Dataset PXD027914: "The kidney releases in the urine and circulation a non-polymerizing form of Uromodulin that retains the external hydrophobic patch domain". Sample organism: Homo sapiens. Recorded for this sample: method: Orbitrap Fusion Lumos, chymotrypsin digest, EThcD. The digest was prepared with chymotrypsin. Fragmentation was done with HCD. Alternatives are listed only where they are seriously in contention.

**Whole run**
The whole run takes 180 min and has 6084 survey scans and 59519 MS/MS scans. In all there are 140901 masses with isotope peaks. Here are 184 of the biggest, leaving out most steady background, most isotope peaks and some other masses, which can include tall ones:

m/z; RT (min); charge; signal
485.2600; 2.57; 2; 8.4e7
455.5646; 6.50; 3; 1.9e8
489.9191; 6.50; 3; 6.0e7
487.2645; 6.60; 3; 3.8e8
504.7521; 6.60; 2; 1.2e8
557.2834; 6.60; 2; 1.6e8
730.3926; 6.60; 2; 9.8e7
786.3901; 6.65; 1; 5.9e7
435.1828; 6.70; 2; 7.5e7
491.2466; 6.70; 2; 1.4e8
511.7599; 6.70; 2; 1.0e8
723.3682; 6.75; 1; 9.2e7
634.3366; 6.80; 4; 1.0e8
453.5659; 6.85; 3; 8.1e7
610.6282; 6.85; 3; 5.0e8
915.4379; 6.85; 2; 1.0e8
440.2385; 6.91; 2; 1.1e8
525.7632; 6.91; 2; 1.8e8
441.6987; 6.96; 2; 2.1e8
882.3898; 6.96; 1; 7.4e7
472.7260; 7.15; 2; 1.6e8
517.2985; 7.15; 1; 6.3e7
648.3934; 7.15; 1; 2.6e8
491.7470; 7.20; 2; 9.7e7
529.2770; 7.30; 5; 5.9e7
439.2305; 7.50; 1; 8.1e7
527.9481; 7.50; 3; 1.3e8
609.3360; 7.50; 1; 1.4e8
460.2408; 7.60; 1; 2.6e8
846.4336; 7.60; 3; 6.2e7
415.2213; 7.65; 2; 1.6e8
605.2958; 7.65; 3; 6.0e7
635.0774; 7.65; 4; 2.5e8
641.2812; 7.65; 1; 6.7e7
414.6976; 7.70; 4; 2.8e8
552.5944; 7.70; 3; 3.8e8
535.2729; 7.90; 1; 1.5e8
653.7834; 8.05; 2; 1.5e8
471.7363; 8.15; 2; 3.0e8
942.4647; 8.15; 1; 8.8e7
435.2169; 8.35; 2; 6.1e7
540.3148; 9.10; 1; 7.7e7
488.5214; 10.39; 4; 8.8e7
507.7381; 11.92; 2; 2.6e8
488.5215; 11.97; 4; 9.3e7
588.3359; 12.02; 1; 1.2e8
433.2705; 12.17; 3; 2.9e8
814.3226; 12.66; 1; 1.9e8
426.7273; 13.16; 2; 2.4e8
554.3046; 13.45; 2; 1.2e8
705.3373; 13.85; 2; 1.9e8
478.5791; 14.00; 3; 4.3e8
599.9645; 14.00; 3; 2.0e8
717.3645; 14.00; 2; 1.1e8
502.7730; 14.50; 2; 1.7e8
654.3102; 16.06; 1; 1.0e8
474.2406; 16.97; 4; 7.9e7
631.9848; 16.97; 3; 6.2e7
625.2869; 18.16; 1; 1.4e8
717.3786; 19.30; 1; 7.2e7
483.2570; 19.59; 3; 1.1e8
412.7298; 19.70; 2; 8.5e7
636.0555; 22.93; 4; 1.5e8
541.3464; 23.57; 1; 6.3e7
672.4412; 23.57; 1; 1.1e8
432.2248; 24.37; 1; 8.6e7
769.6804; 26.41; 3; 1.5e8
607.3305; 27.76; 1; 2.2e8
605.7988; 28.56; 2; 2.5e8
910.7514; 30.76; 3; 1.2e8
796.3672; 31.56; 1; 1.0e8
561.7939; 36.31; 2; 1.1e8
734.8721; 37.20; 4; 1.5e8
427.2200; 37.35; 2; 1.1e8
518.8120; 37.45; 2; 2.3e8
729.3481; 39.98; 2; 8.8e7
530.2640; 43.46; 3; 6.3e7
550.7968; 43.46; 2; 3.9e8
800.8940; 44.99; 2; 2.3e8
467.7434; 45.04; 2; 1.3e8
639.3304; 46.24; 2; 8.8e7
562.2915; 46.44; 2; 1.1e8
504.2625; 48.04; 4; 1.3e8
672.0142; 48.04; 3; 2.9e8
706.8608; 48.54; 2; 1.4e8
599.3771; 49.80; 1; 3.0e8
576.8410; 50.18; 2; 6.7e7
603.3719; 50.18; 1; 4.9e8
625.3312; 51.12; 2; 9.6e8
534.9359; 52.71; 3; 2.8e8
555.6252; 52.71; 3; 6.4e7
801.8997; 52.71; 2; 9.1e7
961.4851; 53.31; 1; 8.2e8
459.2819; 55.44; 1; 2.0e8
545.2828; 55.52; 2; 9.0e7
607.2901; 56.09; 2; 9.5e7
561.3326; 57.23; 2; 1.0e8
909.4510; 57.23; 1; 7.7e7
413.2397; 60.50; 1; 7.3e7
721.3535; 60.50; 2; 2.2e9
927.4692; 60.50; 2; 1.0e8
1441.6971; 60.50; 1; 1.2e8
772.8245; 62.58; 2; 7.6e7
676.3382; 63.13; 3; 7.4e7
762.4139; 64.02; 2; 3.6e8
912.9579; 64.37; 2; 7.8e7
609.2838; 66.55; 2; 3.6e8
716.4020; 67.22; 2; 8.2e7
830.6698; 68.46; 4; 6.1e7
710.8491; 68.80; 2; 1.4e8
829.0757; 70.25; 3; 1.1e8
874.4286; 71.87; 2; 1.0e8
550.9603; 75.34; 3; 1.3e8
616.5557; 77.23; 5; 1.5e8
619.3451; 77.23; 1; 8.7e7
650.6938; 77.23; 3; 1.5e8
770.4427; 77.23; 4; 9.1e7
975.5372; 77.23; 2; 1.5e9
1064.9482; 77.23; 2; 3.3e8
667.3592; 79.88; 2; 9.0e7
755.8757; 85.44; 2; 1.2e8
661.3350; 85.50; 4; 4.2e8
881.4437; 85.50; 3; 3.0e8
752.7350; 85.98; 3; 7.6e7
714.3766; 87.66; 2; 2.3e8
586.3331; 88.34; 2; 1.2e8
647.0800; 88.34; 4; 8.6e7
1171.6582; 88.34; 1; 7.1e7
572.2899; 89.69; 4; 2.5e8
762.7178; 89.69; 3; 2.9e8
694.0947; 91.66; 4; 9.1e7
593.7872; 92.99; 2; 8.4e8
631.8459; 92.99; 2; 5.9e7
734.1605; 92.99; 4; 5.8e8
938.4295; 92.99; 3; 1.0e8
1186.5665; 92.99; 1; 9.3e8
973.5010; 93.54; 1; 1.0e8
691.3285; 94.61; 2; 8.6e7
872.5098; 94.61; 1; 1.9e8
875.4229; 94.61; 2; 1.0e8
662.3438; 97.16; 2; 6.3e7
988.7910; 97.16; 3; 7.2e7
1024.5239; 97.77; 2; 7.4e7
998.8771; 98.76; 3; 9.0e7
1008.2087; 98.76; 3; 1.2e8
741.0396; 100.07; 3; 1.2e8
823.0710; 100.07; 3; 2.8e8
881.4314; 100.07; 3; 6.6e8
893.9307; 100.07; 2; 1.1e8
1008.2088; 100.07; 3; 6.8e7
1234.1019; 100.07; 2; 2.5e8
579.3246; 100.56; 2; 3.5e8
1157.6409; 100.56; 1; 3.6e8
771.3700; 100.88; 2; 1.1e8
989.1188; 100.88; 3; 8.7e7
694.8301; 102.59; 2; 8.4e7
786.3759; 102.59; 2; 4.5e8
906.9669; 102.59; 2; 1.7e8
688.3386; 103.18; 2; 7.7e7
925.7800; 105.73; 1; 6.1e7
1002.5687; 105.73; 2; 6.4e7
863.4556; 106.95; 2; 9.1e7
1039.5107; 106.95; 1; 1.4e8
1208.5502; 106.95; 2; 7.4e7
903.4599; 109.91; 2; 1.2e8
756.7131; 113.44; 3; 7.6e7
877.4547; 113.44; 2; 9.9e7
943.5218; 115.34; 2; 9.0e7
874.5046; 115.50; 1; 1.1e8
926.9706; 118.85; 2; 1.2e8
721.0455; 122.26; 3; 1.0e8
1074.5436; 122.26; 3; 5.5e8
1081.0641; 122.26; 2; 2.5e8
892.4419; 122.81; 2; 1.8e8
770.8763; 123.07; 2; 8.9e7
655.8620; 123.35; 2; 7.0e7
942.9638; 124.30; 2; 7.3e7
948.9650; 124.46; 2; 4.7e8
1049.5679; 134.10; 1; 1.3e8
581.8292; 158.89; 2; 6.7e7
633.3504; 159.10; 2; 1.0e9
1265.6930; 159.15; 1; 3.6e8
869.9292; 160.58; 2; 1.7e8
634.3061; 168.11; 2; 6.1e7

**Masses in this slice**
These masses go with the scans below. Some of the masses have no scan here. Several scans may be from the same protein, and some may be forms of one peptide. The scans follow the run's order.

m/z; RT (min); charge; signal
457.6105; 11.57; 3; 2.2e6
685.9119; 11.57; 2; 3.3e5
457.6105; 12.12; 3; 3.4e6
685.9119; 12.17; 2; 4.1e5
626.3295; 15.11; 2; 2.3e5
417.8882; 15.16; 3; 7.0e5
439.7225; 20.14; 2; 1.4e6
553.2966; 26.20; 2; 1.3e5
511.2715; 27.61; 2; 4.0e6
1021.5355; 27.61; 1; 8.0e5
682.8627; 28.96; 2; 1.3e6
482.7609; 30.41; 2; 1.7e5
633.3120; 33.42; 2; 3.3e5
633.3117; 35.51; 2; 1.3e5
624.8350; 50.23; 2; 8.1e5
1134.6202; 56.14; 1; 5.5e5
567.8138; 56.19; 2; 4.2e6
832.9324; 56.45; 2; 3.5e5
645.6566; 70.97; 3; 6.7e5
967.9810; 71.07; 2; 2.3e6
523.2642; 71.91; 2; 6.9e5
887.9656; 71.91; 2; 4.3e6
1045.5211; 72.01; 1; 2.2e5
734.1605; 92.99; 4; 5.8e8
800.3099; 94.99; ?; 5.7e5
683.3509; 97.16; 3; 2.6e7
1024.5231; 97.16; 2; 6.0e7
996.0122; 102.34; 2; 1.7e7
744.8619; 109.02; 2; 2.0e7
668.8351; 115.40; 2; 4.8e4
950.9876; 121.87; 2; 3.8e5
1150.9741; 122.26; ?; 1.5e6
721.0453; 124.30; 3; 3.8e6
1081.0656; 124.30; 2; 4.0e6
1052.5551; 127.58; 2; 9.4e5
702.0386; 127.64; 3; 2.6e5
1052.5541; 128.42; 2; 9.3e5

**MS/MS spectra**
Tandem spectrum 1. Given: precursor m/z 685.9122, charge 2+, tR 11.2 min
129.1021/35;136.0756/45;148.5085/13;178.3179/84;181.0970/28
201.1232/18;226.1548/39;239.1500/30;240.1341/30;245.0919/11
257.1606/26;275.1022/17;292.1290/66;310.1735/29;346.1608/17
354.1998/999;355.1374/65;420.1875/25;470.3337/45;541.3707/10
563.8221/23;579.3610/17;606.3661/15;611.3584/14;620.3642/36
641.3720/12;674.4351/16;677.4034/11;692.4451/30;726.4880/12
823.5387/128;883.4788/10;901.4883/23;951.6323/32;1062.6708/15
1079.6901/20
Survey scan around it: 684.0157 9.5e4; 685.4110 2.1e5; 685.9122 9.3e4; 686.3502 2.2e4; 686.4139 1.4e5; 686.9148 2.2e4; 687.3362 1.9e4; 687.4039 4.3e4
Best match: YQQKPGKAPKLL
Conf.: secure
Source protein: Immunoglobulin kappa light chain (P0DOX7) (or a close relative)
What each peak is: 136.08 imm. Y, 257.16 int. GKA, 275.10 b2-17, 292.13 b2, 420.19 b3, 470.33 y4, 541.37 y5, 563.82 b10(2+), 579.36 int. PGKAPK, 611.36 b11-18(2+), 620.36 b11(2+), 677.40 parent-17(2+), 726.49 y7, 823.54 y8, 883.48 b8-18, 901.49 b8, 951.63 y9, 1062.67 y10-17, 1079.69 y10

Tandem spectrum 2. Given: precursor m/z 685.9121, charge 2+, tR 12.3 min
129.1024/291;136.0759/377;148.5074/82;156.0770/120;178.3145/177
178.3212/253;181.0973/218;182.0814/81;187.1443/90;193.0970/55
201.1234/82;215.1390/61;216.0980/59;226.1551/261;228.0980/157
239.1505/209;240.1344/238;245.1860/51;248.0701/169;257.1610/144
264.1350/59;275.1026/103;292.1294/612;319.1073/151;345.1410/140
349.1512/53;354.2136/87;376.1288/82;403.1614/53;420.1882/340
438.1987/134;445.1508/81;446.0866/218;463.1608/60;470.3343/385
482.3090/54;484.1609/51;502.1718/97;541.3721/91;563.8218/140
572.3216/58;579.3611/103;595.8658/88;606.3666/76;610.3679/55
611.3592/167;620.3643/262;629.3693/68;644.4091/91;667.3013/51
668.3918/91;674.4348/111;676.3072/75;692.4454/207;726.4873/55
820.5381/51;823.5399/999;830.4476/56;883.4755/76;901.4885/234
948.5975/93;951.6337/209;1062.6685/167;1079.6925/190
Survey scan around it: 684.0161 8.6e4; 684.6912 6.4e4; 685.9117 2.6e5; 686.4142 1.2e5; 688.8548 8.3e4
The same precursor as scan 1. The peaks in common include that scan's b10(2+), b11(2+), y4, y5, y7, y8, y9 and y10.
Best match: YQQKPGKAPKLL
Conf.: secure
Source protein: Immunoglobulin kappa light chain (P0DOX7) (or a close relative)
What each peak is: 136.08 imm. Y, 226.16 int. KP, 245.19 y2, 257.16 int. QK, 264.14 a2, 275.10 b2-17, 292.13 b2, 354.21 int. QKP, 403.16 b3-17, 420.19 b3, 470.33 y4, 541.37 y5, 563.82 b10(2+), 579.36 int. PGKAPK, 595.87 y11-17(2+), 611.36 b11-18(2+), 620.36 b11(2+), 726.49 y7, 823.54 y8, 830.45 b7, 883.48 b8-18, 901.49 b8, 951.63 y9, 1062.67 y10-17, 1079.69 y10

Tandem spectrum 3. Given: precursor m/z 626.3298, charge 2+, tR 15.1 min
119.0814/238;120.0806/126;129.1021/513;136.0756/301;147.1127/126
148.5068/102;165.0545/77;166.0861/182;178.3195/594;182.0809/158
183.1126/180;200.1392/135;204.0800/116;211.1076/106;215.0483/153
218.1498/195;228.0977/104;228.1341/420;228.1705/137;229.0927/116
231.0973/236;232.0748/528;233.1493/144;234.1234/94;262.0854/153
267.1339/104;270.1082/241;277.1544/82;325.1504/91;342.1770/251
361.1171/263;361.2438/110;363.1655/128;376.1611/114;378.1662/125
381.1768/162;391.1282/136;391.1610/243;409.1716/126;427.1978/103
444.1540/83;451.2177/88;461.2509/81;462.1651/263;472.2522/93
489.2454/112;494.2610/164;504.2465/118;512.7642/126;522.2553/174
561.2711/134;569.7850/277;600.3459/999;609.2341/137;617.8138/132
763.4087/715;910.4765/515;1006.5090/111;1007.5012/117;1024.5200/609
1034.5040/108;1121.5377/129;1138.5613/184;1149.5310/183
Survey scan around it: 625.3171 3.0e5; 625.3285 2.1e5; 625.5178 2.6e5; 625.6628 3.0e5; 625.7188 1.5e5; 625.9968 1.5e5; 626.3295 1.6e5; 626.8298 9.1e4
Best match: LNNFYPREAK
Conf.: secure
Source protein: Immunoglobulin kappa light chain (P0DOX7) (or a close relative)
What each peak is: 120.08 imm. F, 129.10 y1-18, 136.08 imm. Y, 147.11 y1, 200.14 a2, 211.11 b2-17, 218.15 y2, 228.13 b2, 229.09 int. NN, 325.15 b3-17, 342.18 b3, 376.16 int. NNF, 461.25 a4, 489.25 b4, 504.25 y8-17(2+), 512.76 y8(2+), 561.27 y9-17(2+), 569.79 y9(2+), 600.35 y5, 617.81 parent-17(2+), 763.41 y6, 910.48 y7, 1006.51 y8-18, 1007.50 y8-17, 1024.52 y8, 1034.50 b8, 1121.54 y9-17, 1138.56 y9

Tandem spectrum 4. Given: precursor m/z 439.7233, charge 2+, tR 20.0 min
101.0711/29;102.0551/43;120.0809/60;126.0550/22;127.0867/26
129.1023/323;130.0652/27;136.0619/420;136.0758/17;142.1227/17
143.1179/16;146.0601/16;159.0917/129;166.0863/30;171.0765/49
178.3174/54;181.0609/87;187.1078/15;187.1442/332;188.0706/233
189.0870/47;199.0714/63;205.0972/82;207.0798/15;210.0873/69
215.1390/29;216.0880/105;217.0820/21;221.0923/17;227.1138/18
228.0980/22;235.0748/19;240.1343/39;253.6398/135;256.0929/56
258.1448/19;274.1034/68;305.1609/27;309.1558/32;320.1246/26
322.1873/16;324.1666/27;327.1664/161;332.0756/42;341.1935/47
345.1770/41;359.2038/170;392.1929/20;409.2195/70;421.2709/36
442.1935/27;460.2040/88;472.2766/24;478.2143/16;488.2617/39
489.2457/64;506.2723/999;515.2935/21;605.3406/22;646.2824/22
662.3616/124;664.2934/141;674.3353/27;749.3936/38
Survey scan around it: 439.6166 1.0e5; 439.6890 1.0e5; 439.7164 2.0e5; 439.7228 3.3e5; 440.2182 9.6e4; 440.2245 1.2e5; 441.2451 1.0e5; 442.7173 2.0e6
Best match: ESGVPSRF
Conf.: secure
Source protein: Immunoglobulin kappa light chain (P0DOX7) (or a close relative)
What each peak is: 102.06 a1, 120.08 imm. F, 166.09 y1, 189.09 a2, 199.07 b2-18, 217.08 b2, 253.64 y4(2+), 256.09 b3-18, 274.10 b3, 305.16 y2-17, 322.19 y2, 341.19 int. PSR, 392.19 y3-17, 409.22 y3, 488.26 y4-18, 489.25 y4-17, 506.27 y4, 605.34 y5, 662.36 y6, 749.39 y7

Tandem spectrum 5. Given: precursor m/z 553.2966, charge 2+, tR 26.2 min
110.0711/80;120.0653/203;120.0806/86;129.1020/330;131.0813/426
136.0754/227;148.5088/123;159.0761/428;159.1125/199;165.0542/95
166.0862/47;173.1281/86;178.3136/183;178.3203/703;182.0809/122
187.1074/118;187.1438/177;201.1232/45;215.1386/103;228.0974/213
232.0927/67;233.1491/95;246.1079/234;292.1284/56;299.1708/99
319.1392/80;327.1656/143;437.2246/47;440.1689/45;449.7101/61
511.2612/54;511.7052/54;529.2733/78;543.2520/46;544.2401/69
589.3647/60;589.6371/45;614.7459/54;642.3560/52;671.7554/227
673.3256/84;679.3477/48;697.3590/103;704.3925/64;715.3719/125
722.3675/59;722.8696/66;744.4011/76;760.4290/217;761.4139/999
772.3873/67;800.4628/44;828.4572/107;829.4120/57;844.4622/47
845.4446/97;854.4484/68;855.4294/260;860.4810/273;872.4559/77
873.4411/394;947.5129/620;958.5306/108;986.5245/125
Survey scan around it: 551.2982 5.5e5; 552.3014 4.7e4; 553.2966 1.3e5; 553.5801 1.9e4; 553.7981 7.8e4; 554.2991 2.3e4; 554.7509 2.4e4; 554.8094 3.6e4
Best match: SASVGDRVTIT
Conf.: secure
Source protein: Immunoglobulin kappa light chain (P0DOX7) (or a close relative)
What each peak is: 120.07 y1, 131.08 a2, 159.08 b2, 159.11 int. SV-28, 173.13 int. VT-28, 187.11 int. SV, 201.12 int. VT, 215.14 y2-18, 228.10 b3-18, 233.15 y2, 246.11 b3, 327.17 b4-18, 437.22 b9(2+), 589.36 y5, 673.33 b7, 704.39 y6, 744.40 a8, 761.41 y7, 772.39 b8, 845.44 a9, 855.43 b9-18, 860.48 y8, 873.44 b9, 947.51 y9, 958.53 a10, 986.52 b10

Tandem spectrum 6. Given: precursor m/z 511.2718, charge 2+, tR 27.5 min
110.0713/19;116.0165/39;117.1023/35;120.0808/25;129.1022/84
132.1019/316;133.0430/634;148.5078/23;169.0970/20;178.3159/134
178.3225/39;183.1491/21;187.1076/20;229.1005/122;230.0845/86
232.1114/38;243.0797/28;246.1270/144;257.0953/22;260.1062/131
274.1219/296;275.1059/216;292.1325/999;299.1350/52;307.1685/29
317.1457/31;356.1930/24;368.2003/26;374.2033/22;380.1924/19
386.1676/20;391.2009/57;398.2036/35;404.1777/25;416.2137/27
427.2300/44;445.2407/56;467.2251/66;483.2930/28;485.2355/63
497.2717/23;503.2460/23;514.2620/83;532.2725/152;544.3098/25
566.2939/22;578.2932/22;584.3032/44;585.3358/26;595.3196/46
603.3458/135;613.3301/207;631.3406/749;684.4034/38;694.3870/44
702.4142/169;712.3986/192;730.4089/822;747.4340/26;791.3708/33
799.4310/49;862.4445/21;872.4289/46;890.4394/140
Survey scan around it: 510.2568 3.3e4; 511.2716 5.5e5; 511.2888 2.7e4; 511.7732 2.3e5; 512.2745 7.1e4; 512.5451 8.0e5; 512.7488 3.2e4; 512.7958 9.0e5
Best match: KSGTASVVC[+57.0215]L
Conf.: secure
Source protein: Immunoglobulin kappa light chain (P0DOX7) (or a close relative)
What each peak is: 132.10 y1, 133.04 imm. C(cam), 169.10 int. SV-18, 187.11 int. SV, 232.11 int. VC[+57.0215]-28, 260.11 int. VC[+57.0215], 274.12 y2-18, 292.13 y2, 307.17 b7-18(2+), 317.15 int. SGTA, 356.19 b4-18, 374.20 b4, 391.20 y3, 427.23 b5-18, 445.24 b5, 514.26 b6-18, 532.27 b6, 603.35 a7, 613.33 b7-18, 631.34 b7, 702.41 a8, 712.40 b8-18, 730.41 b8, 862.44 a9, 872.43 b9-18, 890.44 b9

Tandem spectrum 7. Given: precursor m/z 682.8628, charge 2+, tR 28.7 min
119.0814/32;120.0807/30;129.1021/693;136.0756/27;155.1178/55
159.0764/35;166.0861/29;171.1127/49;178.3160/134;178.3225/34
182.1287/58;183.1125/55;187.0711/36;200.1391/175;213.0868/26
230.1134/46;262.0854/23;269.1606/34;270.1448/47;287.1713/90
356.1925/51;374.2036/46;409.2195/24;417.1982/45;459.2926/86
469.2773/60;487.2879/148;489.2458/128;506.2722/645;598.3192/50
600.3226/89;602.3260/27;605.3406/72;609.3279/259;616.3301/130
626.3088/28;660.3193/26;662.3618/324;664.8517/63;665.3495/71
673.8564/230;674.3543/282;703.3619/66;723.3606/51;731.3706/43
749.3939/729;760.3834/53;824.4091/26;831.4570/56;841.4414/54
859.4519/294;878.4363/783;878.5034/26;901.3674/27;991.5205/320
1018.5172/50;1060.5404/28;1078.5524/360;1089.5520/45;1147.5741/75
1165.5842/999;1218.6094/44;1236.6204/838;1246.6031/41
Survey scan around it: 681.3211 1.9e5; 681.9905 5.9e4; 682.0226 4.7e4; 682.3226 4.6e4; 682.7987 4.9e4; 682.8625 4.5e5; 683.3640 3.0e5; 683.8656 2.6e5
Against scan 4, this peptide measures about 486.28 Da heavier. Shared peaks include that scan's y1, y3, y4, y5, y6 and y7. Moved by the same mass: that scan's b2 to 703.36 (b7 here), b3 to 760.38 (b8 here).
Best match: KASSLESGVPSRF
Conf.: secure
Source protein: Immunoglobulin kappa light chain (P0DOX7) (or a close relative)
What each peak is: 120.08 imm. F, 159.08 int. AS, 166.09 y1, 182.13 b2-18, 183.11 b2-17, 200.14 b2, 269.16 b3-18, 270.14 b3-17, 287.17 b3, 356.19 b4-18, 374.20 b4, 409.22 y3, 417.20 int. SSLE, 459.29 a5, 469.28 b5-18, 487.29 b5, 489.25 y4-17, 506.27 y4, 598.32 b6-18, 600.32 b12(2+), 605.34 y5, 616.33 b6, 662.36 y6, 673.86 parent-18(2+), 674.35 parent-17(2+), 703.36 b7, 749.39 y7, 760.38 b8, 831.46 a9, 841.44 b9-18, 859.45 b9, 878.44 y8, 991.52 y9, 1060.54 y10-18, 1078.55 y10, 1147.57 y11-18, 1165.58 y11, 1218.61 y12-18, 1236.62 y12

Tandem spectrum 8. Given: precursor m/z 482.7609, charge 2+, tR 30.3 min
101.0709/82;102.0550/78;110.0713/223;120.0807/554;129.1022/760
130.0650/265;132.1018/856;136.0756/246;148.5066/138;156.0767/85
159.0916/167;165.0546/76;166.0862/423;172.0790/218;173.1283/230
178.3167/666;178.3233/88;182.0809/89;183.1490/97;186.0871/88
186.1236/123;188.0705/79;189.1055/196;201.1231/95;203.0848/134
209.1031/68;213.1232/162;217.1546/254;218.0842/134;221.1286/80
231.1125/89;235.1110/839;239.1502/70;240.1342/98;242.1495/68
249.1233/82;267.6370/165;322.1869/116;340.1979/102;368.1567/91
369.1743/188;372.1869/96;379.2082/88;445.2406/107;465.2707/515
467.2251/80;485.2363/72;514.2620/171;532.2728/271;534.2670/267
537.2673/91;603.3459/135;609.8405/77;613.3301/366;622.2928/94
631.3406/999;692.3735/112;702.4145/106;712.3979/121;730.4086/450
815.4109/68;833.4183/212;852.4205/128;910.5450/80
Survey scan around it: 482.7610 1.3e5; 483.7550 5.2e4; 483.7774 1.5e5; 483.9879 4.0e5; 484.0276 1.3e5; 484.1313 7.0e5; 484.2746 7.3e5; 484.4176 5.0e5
Compared with scan 6, the neutral mass is about 57.02 Da lighter. Recurring here: that scan's b5, b6, b7, b8 and y1. Moved by the same mass: scan 6's b9 to 833.42, y2 to 235.11.
Best match: KSGTASVVCL
Conf.: secure
Source protein: Immunoglobulin kappa light chain (P0DOX7) (or a close relative)
What each peak is: 132.10 y1, 235.11 y2, 445.24 b5, 514.26 b6-18, 532.27 b6, 603.35 a7, 613.33 b7-18, 631.34 b7, 702.41 a8, 712.40 b8-18, 730.41 b8, 815.41 b9-18, 833.42 b9

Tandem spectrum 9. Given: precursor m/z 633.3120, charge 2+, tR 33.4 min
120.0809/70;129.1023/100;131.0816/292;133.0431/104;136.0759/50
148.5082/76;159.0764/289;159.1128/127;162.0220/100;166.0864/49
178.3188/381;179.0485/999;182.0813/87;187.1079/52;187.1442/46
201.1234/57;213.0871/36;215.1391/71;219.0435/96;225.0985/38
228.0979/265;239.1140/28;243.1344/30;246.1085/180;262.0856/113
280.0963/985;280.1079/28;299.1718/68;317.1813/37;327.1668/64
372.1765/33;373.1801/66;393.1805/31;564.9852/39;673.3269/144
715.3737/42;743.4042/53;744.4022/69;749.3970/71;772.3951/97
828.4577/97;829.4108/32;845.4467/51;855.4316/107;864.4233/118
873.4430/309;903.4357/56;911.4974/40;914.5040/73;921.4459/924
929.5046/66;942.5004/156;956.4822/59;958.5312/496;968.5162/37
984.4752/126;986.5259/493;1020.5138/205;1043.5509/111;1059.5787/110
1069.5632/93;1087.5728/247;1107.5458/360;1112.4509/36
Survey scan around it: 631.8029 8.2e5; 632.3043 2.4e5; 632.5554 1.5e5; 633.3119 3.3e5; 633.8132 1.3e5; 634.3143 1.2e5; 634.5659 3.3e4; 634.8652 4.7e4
Relative to scan 5, this peptide measures about 160.03 Da heavier. Shared peaks include scan 5's b2, b3, b7, b8, b9 and b10. Shifted by that mass: that scan's y1 to 280.10 (y2 here), y2 to 393.18 (y3 here), y5 to 749.40 (y6 here), y6 to 864.42 (y7 here), y7 to 921.45 (y8 here).
Best match: SASVGDRVTITC[+57.0215]
Conf.: secure
Source protein: Immunoglobulin kappa light chain (P0DOX7) (or a close relative)
What each peak is: 131.08 a2, 133.04 imm. C(cam), 159.08 b2, 159.11 int. SV-28, 179.05 y1, 187.11 int. SV, 187.14 int. TI-28, 201.12 int. VT, 215.14 int. TI, 228.10 b3-18, 246.11 b3, 262.09 y2-18, 280.10 y2, 327.17 b4-18, 393.18 y3, 673.33 b7, 744.40 a8, 749.40 y6, 772.40 b8, 845.45 a9, 855.43 b9-18, 864.42 y7, 873.44 b9, 903.44 y8-18, 921.45 y8, 958.53 a10, 968.52 b10-18, 986.53 b10, 1020.51 y9, 1059.58 a11, 1069.56 b11-18, 1087.57 b11, 1107.55 y10

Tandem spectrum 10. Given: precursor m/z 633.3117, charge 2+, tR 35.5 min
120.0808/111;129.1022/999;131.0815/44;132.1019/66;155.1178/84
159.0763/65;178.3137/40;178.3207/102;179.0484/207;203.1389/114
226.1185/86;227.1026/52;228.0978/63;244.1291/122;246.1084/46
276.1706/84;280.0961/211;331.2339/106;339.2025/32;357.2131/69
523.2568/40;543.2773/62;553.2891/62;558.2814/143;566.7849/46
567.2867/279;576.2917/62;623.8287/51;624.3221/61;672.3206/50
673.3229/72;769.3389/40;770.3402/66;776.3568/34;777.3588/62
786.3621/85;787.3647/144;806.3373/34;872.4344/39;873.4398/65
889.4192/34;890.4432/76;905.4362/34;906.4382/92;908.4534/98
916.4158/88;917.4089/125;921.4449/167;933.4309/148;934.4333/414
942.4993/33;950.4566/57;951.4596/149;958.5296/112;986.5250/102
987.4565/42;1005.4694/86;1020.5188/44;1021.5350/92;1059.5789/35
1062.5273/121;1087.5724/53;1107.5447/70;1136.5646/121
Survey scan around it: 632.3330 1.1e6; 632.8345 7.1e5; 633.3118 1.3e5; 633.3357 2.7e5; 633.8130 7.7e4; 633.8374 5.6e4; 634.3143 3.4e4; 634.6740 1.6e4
The same precursor as scan 9, but 2 min later. Recurring here: scan 9's b9, b10, b11, y1, y2, y8, y9 and y10.
Best match: SASVGDRVTITC[+57.0215]
Conf.: secure
Source protein: Immunoglobulin kappa light chain (P0DOX7) (or a close relative)
What each peak is: 131.08 a2, 159.08 b2, 179.05 y1, 228.10 b3-18, 246.11 b3, 280.10 y2, 673.32 b7, 873.44 b9, 921.44 y8, 958.53 a10, 986.53 b10, 1020.52 y9, 1059.58 a11, 1087.57 b11, 1107.54 y10

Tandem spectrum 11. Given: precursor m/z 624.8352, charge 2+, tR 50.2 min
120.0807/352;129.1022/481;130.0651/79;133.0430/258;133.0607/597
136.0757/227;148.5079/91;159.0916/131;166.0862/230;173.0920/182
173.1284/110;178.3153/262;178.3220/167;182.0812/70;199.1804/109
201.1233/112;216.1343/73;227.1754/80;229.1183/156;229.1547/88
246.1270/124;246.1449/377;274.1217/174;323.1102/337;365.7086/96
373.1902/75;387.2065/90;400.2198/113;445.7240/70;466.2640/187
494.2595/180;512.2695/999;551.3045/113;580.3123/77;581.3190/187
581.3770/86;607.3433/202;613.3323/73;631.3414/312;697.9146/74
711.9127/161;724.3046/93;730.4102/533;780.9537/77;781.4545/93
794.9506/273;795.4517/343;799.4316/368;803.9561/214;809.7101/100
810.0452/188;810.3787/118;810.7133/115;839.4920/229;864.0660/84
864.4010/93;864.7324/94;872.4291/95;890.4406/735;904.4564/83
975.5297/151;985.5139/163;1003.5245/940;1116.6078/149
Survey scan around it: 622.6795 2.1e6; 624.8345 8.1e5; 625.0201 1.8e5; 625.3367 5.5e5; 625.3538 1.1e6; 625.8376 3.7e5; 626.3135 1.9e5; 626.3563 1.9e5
Compared with scan 6, this peptide measures about 227.13 Da heavier. The peaks in common include scan 6's b7, b8 and b9.
Best match: KSGTASVVC[+57.0215]LLN
Conf.: secure
Source protein: Immunoglobulin kappa light chain (P0DOX7) (or a close relative)
What each peak is: 133.04 imm. C(cam), 133.06 y1, 216.13 b2, 229.12 y2-17, 246.14 y2, 365.71 b8(2+), 373.19 int. VC[+57.0215]L, 387.21 int. C[+57.0215]LL, 445.72 b9(2+), 613.33 b7-18, 631.34 b7, 730.41 b8, 872.43 b9-18, 890.44 b9, 975.53 a10, 985.51 b10-18, 1003.52 b10, 1116.61 b11

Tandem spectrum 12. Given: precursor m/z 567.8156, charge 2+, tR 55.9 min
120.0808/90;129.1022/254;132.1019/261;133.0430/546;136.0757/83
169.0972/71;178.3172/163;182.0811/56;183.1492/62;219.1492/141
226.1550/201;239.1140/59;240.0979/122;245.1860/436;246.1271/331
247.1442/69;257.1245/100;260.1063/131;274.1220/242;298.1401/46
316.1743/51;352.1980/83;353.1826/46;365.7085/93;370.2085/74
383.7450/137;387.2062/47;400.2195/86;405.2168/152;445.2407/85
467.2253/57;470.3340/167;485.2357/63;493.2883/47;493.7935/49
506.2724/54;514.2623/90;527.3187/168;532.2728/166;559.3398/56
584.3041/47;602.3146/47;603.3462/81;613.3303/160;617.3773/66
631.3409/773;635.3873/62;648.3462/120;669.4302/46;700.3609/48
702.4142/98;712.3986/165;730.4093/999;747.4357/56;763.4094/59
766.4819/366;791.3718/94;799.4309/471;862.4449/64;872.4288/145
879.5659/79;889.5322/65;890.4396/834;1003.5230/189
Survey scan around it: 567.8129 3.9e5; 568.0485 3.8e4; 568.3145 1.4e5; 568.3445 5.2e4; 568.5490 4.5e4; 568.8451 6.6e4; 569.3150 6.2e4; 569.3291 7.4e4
Compared with scan 6, the neutral mass is about 113.09 Da heavier. Recurring here: scan 6's b5, b6, b7, b8, b9 and y1. Shifted by that mass: scan 6's y2 to 405.22 (y3 here).
Best match: KSGTASVVC[+57.0215]LL
Conf.: secure
Source protein: Immunoglobulin kappa light chain (P0DOX7) (or a close relative)
What each peak is: 132.10 y1, 133.04 imm. C(cam), 245.19 y2, 246.13 int. C[+57.0215]L-28, 260.11 int. VC[+57.0215], 274.12 int. C[+57.0215]L, 316.17 b7(2+), 365.71 b8(2+), 387.21 y3-18, 405.22 y3, 445.24 b5, 514.26 b6-18, 532.27 b6, 603.35 a7, 613.33 b7-18, 631.34 b7, 702.41 a8, 712.40 b8-18, 730.41 b8, 862.44 a9, 872.43 b9-18, 890.44 b9, 1003.52 b10

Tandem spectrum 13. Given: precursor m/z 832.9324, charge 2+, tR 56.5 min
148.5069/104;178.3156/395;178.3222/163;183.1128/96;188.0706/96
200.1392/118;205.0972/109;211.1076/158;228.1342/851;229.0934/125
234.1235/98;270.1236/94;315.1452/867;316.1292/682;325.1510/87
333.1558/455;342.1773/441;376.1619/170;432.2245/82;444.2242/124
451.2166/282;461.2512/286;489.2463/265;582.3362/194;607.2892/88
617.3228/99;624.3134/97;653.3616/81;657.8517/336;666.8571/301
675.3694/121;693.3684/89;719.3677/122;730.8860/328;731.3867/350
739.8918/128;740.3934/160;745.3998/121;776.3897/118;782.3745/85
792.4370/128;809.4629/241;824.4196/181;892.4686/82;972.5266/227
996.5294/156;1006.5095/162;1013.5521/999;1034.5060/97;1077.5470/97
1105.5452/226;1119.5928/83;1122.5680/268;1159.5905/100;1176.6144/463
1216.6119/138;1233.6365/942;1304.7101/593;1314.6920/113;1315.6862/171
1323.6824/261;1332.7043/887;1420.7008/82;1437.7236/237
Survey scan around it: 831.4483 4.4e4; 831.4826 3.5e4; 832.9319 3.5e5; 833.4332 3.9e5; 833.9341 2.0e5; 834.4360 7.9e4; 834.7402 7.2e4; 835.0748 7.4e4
Relative to scan 3, this peptide measures about 413.21 Da heavier. Recurring here: scan 3's b2, b3, b4 and b8. Moved by the same mass, divided by the ion's charge: that scan's y5 to 1013.55 (y8 here), y6 to 1176.61 (y9 here), y7 to 1323.68 (y10 here), y8 to 1437.72 (y11 here), y8(2+) to 719.37 (y11(2+) here).
Best match: LNNFYPREAKVQW
Conf.: secure
Source protein: Immunoglobulin kappa light chain (P0DOX7) (or a close relative)
What each peak is: 200.14 a2, 205.10 y1, 211.11 b2-17, 228.13 b2, 229.09 int. NN, 315.15 y2-18, 316.13 y2-17, 325.15 b3-17, 333.16 y2, 342.18 b3, 376.16 int. NNF, 432.22 y3, 461.25 a4, 489.25 b4, 582.34 int. PREAK, 617.32 b10(2+), 657.85 b11-18(2+), 666.86 b11(2+), 719.37 y11(2+), 730.89 b12(2+), 731.39 b12(2+) isotope, 776.39 y12(2+), 824.42 parent-17(2+), 996.53 y8-17, 1006.51 a8, 1013.55 y8, 1034.51 b8, 1077.55 a9, 1105.55 b9, 1159.59 y9-17, 1176.61 y9, 1216.61 b10-17, 1233.64 b10, 1304.71 a11, 1314.69 b11-18, 1315.69 b11-17, 1323.68 y10, 1332.70 b11, 1420.70 y11-17, 1437.72 y11

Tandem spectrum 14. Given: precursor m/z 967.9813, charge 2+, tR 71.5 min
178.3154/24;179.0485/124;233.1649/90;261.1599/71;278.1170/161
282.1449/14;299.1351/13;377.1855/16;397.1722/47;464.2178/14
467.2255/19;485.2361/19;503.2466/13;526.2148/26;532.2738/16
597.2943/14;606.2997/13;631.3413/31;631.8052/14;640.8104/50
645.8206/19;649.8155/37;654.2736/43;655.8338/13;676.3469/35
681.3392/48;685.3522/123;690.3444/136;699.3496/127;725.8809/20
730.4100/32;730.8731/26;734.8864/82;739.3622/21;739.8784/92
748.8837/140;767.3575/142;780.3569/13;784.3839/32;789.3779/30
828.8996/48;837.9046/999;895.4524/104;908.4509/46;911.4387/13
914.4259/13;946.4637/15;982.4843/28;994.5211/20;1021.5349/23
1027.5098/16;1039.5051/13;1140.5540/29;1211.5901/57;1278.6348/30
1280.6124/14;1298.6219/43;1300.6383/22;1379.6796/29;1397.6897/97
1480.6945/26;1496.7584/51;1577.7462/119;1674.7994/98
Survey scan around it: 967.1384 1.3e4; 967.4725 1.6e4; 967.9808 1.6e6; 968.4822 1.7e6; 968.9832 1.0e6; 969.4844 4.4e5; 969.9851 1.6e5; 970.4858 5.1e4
Best match: IFPPSDEQLKSGTASVVC[+57.0215]
Conf.: secure
Source protein: Immunoglobulin kappa light chain (P0DOX7) (or a close relative)
What each peak is: 179.05 y1, 233.16 a2, 261.16 b2, 278.12 y2, 282.14 int. PPS, 377.19 y3, 397.17 int. PPSD, 464.22 y4, 526.21 int. PPSDE, 654.27 int. PPSDEQ, 780.36 y8, 789.38 y15(2+), 828.90 y16-18(2+), 837.90 y16(2+), 908.45 y9, 911.44 y17(2+), 914.43 b8, 1021.53 y10, 1027.51 b9, 1278.63 y12, 1480.69 y14, 1577.75 y15, 1674.80 y16

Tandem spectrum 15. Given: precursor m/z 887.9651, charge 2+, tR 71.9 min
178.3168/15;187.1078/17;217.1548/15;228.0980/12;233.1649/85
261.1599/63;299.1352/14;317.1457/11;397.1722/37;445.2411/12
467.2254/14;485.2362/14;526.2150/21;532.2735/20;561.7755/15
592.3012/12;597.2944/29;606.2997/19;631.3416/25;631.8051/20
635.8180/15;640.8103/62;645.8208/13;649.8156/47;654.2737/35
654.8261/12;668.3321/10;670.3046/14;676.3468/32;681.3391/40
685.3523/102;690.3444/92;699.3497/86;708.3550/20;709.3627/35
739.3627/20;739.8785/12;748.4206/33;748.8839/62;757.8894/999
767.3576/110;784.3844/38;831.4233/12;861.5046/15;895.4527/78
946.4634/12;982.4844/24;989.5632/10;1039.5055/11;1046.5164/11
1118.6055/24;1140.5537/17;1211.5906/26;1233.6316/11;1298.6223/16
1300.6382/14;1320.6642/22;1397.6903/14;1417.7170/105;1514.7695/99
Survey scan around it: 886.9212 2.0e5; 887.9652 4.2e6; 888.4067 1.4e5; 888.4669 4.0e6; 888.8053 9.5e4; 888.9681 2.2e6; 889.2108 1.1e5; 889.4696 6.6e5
Compared with scan 14, the neutral mass is about 160.03 Da lighter. Shared peaks include that scan's b2. Shifted by that mass: scan 14's y3 to 217.15 (y2 here), y9 to 748.42 (y8 here), y10 to 861.50 (y9 here), y12 to 1118.61 (y11 here), y14 to 1320.66 (y13 here).
Best match: IFPPSDEQLKSGTASVV
Conf.: secure
Source protein: Immunoglobulin kappa light chain (P0DOX7) (or a close relative)
What each peak is: 187.11 int. SV, 217.15 y2, 233.16 a2, 261.16 b2, 317.15 int. SGTA, 397.17 int. PPSD, 526.22 int. PPSDE, 654.27 int. PPSDEQ, 670.30 int. PSDEQL, 709.36 y14(2+), 748.42 y8, 748.88 y15-18(2+), 757.89 y15(2+), 831.42 y16(2+), 861.50 y9, 989.56 y10, 1118.61 y11, 1233.63 y12, 1320.66 y13, 1417.72 y14, 1514.77 y15

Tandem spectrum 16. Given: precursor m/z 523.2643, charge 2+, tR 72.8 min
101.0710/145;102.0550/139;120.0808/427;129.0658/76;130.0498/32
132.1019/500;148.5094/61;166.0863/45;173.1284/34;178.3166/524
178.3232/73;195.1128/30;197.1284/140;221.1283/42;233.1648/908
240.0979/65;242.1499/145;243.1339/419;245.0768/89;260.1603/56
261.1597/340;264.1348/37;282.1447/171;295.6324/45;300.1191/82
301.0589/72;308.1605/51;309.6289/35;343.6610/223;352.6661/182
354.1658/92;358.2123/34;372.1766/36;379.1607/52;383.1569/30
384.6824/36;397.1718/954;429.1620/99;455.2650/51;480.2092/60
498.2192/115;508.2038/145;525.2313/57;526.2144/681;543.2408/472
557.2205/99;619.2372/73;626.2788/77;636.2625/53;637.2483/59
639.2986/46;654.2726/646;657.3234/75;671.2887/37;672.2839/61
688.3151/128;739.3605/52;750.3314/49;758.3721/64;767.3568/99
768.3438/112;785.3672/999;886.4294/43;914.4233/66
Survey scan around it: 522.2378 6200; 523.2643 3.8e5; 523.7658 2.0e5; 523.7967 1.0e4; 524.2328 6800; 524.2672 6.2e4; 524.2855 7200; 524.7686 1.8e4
Against scan 15, the neutral mass is about 729.40 Da lighter. Recurring here: scan 15's b2. Shifted by that mass: that scan's y9 to 132.10 (y1 here), y10 to 260.16 (y2 here), y14 to 688.32 (y6 here), y15 to 785.37 (y7 here).
Best match: IFPPSDEQL
Conf.: secure
Source protein: Immunoglobulin kappa light chain (P0DOX7) (or a close relative)
What each peak is: 101.07 imm. Q, 102.06 imm. E, 120.08 imm. F, 132.10 y1, 233.16 a2, 242.15 y2-18, 243.13 y2-17, 260.16 y2, 261.16 b2, 264.13 int. PPS-18, 282.14 int. PPS, 300.12 int. PSD, 358.21 b3, 372.18 y3-17, 397.17 int. PPSD, 429.16 int. PSDE, 455.27 b4, 526.21 int. PPSDE, 557.22 int. PSDEQ, 654.27 int. PPSDEQ, 657.32 b6, 671.29 y6-17, 688.32 y6, 767.36 y7-18, 785.37 y7, 886.43 a8, 914.42 b8

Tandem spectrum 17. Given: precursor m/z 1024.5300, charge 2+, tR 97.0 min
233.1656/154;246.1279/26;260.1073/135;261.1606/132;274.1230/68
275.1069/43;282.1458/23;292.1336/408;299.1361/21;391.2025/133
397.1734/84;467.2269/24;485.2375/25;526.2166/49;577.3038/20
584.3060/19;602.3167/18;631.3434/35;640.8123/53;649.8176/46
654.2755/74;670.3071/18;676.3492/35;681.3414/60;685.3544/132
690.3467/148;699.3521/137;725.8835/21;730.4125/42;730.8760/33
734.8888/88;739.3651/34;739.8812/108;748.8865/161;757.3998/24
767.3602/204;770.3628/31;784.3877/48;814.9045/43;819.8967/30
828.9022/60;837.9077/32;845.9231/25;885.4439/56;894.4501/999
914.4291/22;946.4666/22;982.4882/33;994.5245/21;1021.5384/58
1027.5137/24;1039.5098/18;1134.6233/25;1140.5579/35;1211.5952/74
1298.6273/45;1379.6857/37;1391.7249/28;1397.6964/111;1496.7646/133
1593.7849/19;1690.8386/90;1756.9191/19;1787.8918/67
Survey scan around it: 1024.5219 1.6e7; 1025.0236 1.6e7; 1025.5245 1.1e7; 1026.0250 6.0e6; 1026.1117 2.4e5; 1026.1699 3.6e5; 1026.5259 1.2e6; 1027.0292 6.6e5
Against scan 14, this peptide measures about 113.10 Da heavier. Recurring here: that scan's b2, b8 and b9. Moved by the same mass: that scan's y4 to 577.30 (y5 here), y9 to 1021.54 (y10 here), y10 to 1134.62 (y11 here), y12 to 1391.72 (y13 here), y14 to 1593.78 (y15 here).
Best match: IFPPSDEQLKSGTASVVC[+57.0215]L
Conf.: probable
Source protein: Immunoglobulin kappa light chain (P0DOX7) (or a close relative)
What each peak is: 233.17 a2, 260.11 int. VC[+57.0215], 261.16 b2, 274.12 y2-18, 282.15 int. PPS, 292.13 y2, 391.20 y3, 397.17 int. PPSD, 526.22 int. PPSDE, 577.30 y5, 654.28 int. PPSDEQ, 670.31 int. PSDEQL, 845.92 y16(2+), 885.44 y17-18(2+), 894.45 y17(2+), 914.43 b8, 1021.54 y10, 1027.51 b9, 1134.62 y11, 1391.72 y13, 1593.78 y15, 1690.84 y16, 1756.92 b17, 1787.89 y17

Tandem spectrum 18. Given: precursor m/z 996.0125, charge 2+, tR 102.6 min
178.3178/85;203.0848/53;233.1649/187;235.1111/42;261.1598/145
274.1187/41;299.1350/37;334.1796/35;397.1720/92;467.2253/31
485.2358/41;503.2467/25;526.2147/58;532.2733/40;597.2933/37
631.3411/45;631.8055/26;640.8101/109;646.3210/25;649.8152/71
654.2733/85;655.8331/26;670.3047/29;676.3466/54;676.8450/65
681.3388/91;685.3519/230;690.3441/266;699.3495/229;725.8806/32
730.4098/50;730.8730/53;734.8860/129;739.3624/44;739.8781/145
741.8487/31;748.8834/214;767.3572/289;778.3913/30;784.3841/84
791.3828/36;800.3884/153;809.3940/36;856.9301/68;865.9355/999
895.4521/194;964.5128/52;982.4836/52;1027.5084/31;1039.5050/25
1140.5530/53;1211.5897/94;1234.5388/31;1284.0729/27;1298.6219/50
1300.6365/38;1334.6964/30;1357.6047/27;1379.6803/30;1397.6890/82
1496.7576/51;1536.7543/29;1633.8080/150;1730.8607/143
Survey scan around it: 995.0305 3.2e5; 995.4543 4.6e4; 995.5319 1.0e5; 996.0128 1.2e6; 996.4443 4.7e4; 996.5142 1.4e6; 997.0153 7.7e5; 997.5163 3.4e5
Compared with scan 17, the neutral mass is about 57.03 Da lighter. Shared peaks include that scan's b2 and b9. Shifted by that mass: scan 17's y10 to 964.51, y13 to 1334.70, y15 to 1536.75, y16 to 1633.81, y17 to 1730.86.
Best match: IFPPSDEQLKSGTASVVCL
Conf.: probable
Source protein: Immunoglobulin kappa light chain (P0DOX7) (or a close relative)
What each peak is: 233.16 a2, 235.11 y2, 261.16 b2, 334.18 y3, 397.17 int. PPSD, 526.21 int. PPSDE, 654.27 int. PPSDEQ, 670.30 int. PSDEQL, 856.93 y17-18(2+), 865.94 y17(2+), 964.51 y10, 1027.51 b9, 1334.70 y13, 1536.75 y15, 1633.81 y16, 1730.86 y17

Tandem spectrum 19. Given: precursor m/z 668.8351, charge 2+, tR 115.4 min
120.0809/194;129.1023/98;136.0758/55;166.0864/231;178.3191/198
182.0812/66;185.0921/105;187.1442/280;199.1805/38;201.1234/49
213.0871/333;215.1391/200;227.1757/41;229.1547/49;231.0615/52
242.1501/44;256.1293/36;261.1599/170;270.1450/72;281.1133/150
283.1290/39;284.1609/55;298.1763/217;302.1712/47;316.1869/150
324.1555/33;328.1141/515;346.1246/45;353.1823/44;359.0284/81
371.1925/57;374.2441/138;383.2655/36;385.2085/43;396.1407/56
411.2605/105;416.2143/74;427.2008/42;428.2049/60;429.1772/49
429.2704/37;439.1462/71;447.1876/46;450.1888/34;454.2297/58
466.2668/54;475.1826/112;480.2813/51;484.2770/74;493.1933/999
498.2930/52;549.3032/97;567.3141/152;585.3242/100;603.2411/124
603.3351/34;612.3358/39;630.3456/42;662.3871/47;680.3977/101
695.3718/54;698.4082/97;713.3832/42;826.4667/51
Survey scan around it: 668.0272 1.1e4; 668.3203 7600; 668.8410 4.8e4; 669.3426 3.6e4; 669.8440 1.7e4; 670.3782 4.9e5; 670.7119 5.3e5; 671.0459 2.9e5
Best match: TLTISSLQPDDF
Conf.: secure
Source protein: Immunoglobulin kappa light chain (P0DOX7) (or a close relative)
What each peak is: 120.08 imm. F, 166.09 y1, 185.09 int. PD-28, 187.14 a2, 201.12 int. IS, 213.09 int. PD, 215.14 b2, 231.06 int. DD, 242.15 int. LQ, 281.11 y2, 284.16 int. TIS-18, 298.18 b3-18, 302.17 int. TIS, 316.19 b3, 328.11 int. PDD, 396.14 y3, 411.26 b4-18, 416.21 int. SSLQ, 429.27 b4, 454.23 int. LQPD, 475.18 y4-18, 493.19 y4, 498.29 b5-18, 585.32 b6-18, 603.24 y5-18, 603.34 b6, 698.41 b7-18, 826.47 b8-18

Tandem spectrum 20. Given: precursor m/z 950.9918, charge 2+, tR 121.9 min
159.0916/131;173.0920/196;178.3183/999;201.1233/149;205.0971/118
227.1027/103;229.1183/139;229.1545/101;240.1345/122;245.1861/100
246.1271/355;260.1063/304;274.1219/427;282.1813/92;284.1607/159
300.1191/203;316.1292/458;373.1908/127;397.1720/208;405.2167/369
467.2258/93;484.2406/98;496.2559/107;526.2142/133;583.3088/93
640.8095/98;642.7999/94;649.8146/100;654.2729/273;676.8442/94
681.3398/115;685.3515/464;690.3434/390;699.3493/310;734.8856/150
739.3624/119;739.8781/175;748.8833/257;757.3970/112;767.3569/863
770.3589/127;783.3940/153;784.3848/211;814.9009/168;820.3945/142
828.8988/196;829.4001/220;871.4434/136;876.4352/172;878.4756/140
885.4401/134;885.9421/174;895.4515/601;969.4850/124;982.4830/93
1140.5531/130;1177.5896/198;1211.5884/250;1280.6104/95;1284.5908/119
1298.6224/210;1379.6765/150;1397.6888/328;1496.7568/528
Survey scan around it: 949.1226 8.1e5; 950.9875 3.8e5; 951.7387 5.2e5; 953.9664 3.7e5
Relative to scan 12, this peptide measures about 766.35 Da heavier. The peaks in common include scan 12's y2 and y3. Shifted by that mass, divided by the ion's charge: that scan's b5 to 1211.59 (b12 here), b6 to 1298.62 (b13 here), b7 to 1397.69 (b14 here), b7(2+) to 699.35 (b14(2+) here), b8 to 1496.76 (b15 here).
Best match: PPSDEQLKSGTASVVC[+57.0215]LL
Conf.: secure
Source protein: Immunoglobulin kappa light chain (P0DOX7) (or a close relative)
What each peak is: 173.09 int. TA, 245.19 y2, 246.13 int. C[+57.0215]L-28, 260.11 int. VC[+57.0215], 274.12 int. C[+57.0215]L, 300.12 int. PSD, 373.19 int. VC[+57.0215]L, 397.17 b4, 405.22 y3, 526.21 b5, 640.81 b13-18(2+), 649.81 b13(2+), 654.27 b6, 690.34 b14-18(2+), 699.35 b14(2+), 739.36 a7, 739.88 b15-18(2+), 748.88 b15(2+), 767.36 b7, 828.90 b16(2+), 829.40 b16(2+) isotope, 876.44 b17-18(2+), 885.44 b17(2+), 885.94 b17(2+) isotope, 895.45 b8, 982.48 b9, 1140.55 b11, 1211.59 b12, 1280.61 b13-18, 1298.62 b13, 1379.68 b14-18, 1397.69 b14, 1496.76 b15

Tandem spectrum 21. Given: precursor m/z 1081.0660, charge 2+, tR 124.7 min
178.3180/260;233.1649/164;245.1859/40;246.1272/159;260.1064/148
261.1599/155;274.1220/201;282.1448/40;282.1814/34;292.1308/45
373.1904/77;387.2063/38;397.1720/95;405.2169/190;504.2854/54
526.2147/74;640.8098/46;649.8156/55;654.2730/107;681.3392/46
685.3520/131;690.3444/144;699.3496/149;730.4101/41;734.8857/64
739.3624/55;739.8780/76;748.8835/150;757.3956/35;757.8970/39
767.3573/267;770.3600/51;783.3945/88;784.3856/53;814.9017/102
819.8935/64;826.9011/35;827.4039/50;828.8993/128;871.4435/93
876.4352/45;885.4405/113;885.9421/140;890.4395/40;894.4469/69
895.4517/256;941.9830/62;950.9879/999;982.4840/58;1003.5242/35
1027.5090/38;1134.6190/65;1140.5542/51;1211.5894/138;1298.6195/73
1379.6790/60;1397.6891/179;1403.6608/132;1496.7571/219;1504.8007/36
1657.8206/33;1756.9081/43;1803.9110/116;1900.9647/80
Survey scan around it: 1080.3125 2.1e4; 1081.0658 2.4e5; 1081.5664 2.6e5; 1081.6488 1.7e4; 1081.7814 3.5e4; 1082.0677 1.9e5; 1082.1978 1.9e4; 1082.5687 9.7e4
Compared with scan 17, this peptide measures about 113.07 Da heavier. The peaks in common include scan 17's b2, b9 and b17. Shifted by that mass: that scan's y3 to 504.29 (y4 here), y10 to 1134.62 (y11 here), y13 to 1504.80 (y14 here), y16 to 1803.91 (y17 here), y17 to 1900.96 (y18 here).
Best match: IFPPSDEQLKSGTASVVC[+57.0215]LL
Conf.: probable
Source protein: Immunoglobulin kappa light chain (P0DOX7) (or a close relative)
What each peak is: 233.16 a2, 245.19 y2, 261.16 b2, 282.14 int. PPS, 373.19 int. VC[+57.0215]L, 387.21 y3-18, 397.17 int. PPSD, 405.22 y3, 504.29 y4, 526.21 int. PPSDE, 654.27 int. PPSDEQ, 941.98 y18-18(2+), 950.99 y18(2+), 1027.51 b9, 1134.62 y11, 1504.80 y14, 1756.91 b17, 1803.91 y17, 1900.96 y18

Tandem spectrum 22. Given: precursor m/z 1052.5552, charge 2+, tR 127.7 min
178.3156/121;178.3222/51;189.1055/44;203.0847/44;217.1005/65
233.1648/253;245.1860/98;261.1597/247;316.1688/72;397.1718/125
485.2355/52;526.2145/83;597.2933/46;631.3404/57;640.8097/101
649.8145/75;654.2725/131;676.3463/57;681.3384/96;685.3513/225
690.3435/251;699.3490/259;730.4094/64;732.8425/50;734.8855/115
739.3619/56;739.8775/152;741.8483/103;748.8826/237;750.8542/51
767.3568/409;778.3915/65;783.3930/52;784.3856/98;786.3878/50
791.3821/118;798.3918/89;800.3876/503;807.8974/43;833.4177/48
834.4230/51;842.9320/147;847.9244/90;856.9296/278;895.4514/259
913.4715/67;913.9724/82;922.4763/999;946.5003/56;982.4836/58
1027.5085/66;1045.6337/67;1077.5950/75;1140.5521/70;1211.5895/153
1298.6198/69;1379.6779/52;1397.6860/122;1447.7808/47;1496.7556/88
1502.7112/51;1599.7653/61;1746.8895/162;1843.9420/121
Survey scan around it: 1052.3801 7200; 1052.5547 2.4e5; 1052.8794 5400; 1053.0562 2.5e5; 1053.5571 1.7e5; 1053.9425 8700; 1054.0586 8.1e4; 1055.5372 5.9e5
Compared with scan 21, this peptide measures about 57.02 Da lighter. The peaks in common include scan 21's b2, b9 and y2. Moved by the same mass, divided by the ion's charge: scan 21's y11 to 1077.60, y14 to 1447.78, y17 to 1746.89, y18 to 1843.94, y18(2+) to 922.48.
Best match: IFPPSDEQLKSGTASVVCLL
Conf.: probable
Source protein: Immunoglobulin kappa light chain (P0DOX7) (or a close relative)
What each peak is: 233.16 a2, 245.19 y2, 261.16 b2, 316.17 int. VCL, 397.17 int. PPSD, 526.21 int. PPSDE, 654.27 int. PPSDEQ, 913.47 y18-18(2+), 913.97 y18-18(2+) isotope, 922.48 y18(2+), 1027.51 b9, 1077.60 y11, 1447.78 y14, 1746.89 y17, 1843.94 y18

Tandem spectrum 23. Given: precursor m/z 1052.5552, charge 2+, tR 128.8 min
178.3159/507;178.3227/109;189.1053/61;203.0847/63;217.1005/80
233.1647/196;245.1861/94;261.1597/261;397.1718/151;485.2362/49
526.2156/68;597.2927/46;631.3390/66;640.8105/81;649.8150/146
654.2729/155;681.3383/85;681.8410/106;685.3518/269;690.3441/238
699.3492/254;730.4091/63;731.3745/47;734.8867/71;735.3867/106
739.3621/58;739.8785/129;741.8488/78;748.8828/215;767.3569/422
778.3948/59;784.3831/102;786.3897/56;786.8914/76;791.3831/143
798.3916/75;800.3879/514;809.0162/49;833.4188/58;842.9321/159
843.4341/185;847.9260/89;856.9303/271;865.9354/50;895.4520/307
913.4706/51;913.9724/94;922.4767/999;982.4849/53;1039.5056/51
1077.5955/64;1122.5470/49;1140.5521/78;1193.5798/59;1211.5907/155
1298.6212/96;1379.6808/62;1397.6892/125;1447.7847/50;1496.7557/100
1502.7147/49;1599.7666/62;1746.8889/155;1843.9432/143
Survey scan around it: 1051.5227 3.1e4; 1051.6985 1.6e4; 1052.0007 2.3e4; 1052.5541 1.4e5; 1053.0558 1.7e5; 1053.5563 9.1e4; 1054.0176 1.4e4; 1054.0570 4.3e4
The same precursor as scan 22. Recurring here: scan 22's b2, y2, y11, y14, y17, y18 and y18(2+).
Best match: IFPPSDEQLKSGTASVVCLL
Conf.: probable
Source protein: Immunoglobulin kappa light chain (P0DOX7) (or a close relative)
What each peak is: 233.16 a2, 245.19 y2, 261.16 b2, 397.17 int. PPSD, 526.22 int. PPSDE, 654.27 int. PPSDEQ, 913.47 y18-18(2+), 913.97 y18-18(2+) isotope, 922.48 y18(2+), 1077.60 y11, 1447.78 y14, 1746.89 y17, 1843.94 y18

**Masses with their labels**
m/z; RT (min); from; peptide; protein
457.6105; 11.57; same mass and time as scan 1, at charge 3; YQQKPGKAPKLL; Immunoglobulin kappa light chain (P0DOX7) (or a close relative)
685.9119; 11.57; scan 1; YQQKPGKAPKLL; Immunoglobulin kappa light chain (P0DOX7) (or a close relative)
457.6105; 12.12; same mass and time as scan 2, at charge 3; YQQKPGKAPKLL; Immunoglobulin kappa light chain (P0DOX7) (or a close relative)
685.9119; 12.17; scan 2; YQQKPGKAPKLL; Immunoglobulin kappa light chain (P0DOX7) (or a close relative)
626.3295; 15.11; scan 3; LNNFYPREAK; Immunoglobulin kappa light chain (P0DOX7) (or a close relative)
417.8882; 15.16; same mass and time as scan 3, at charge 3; LNNFYPREAK; Immunoglobulin kappa light chain (P0DOX7) (or a close relative)
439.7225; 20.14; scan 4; ESGVPSRF; Immunoglobulin kappa light chain (P0DOX7) (or a close relative)
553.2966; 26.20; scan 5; SASVGDRVTIT; Immunoglobulin kappa light chain (P0DOX7) (or a close relative)
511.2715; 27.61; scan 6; KSGTASVVC[+57.0215]L; Immunoglobulin kappa light chain (P0DOX7) (or a close relative)
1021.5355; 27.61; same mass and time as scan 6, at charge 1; KSGTASVVC[+57.0215]L; Immunoglobulin kappa light chain (P0DOX7) (or a close relative)
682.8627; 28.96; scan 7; KASSLESGVPSRF; Immunoglobulin kappa light chain (P0DOX7) (or a close relative)
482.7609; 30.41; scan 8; KSGTASVVCL; Immunoglobulin kappa light chain (P0DOX7) (or a close relative)
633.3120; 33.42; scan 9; SASVGDRVTITC[+57.0215]; Immunoglobulin kappa light chain (P0DOX7) (or a close relative)
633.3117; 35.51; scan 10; SASVGDRVTITC[+57.0215]; Immunoglobulin kappa light chain (P0DOX7) (or a close relative)
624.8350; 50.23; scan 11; KSGTASVVC[+57.0215]LLN; Immunoglobulin kappa light chain (P0DOX7) (or a close relative)
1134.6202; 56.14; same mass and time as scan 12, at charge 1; KSGTASVVC[+57.0215]LL; Immunoglobulin kappa light chain (P0DOX7) (or a close relative)
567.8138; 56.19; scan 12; KSGTASVVC[+57.0215]LL; Immunoglobulin kappa light chain (P0DOX7) (or a close relative)
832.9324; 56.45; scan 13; LNNFYPREAKVQW; Immunoglobulin kappa light chain (P0DOX7) (or a close relative)
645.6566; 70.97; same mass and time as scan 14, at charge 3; IFPPSDEQLKSGTASVVC[+57.0215]; Immunoglobulin kappa light chain (P0DOX7) (or a close relative)
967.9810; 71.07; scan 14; IFPPSDEQLKSGTASVVC[+57.0215]; Immunoglobulin kappa light chain (P0DOX7) (or a close relative)
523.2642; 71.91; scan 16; IFPPSDEQL; Immunoglobulin kappa light chain (P0DOX7) (or a close relative)
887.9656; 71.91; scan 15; IFPPSDEQLKSGTASVV; Immunoglobulin kappa light chain (P0DOX7) (or a close relative)
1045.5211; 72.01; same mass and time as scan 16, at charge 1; IFPPSDEQL; Immunoglobulin kappa light chain (P0DOX7) (or a close relative)
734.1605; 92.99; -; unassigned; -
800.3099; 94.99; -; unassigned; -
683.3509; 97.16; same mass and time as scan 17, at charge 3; IFPPSDEQLKSGTASVVC[+57.0215]L; Immunoglobulin kappa light chain (P0DOX7) (or a close relative)
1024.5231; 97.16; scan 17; IFPPSDEQLKSGTASVVC[+57.0215]L; Immunoglobulin kappa light chain (P0DOX7) (or a close relative)
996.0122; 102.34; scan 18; IFPPSDEQLKSGTASVVCL; Immunoglobulin kappa light chain (P0DOX7) (or a close relative)
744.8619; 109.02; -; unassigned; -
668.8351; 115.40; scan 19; TLTISSLQPDDF; Immunoglobulin kappa light chain (P0DOX7) (or a close relative)
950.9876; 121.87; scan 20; PPSDEQLKSGTASVVC[+57.0215]LL; Immunoglobulin kappa light chain (P0DOX7) (or a close relative)
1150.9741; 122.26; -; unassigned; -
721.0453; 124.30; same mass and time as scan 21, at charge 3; IFPPSDEQLKSGTASVVC[+57.0215]LL; Immunoglobulin kappa light chain (P0DOX7) (or a close relative)
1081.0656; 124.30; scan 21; IFPPSDEQLKSGTASVVC[+57.0215]LL; Immunoglobulin kappa light chain (P0DOX7) (or a close relative)
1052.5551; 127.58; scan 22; IFPPSDEQLKSGTASVVCLL; Immunoglobulin kappa light chain (P0DOX7) (or a close relative)
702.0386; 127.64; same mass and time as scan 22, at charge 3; IFPPSDEQLKSGTASVVCLL; Immunoglobulin kappa light chain (P0DOX7) (or a close relative)
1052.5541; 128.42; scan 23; IFPPSDEQLKSGTASVVCLL; Immunoglobulin kappa light chain (P0DOX7) (or a close relative)

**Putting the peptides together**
- Scans 1, 2, 3, 4, 5, 6, 7, 8, 9, 10, 11, 12, 13, 14, 15, 16, 17, 18, 19, 20, 21, 22 and 23: 17 peptides of Immunoglobulin kappa light chain (P0DOX7). These scans cover residues 12-23, 36-47, 50-62, 72-83 and 117-148 of its 214 residues. Each could also come from a close relative.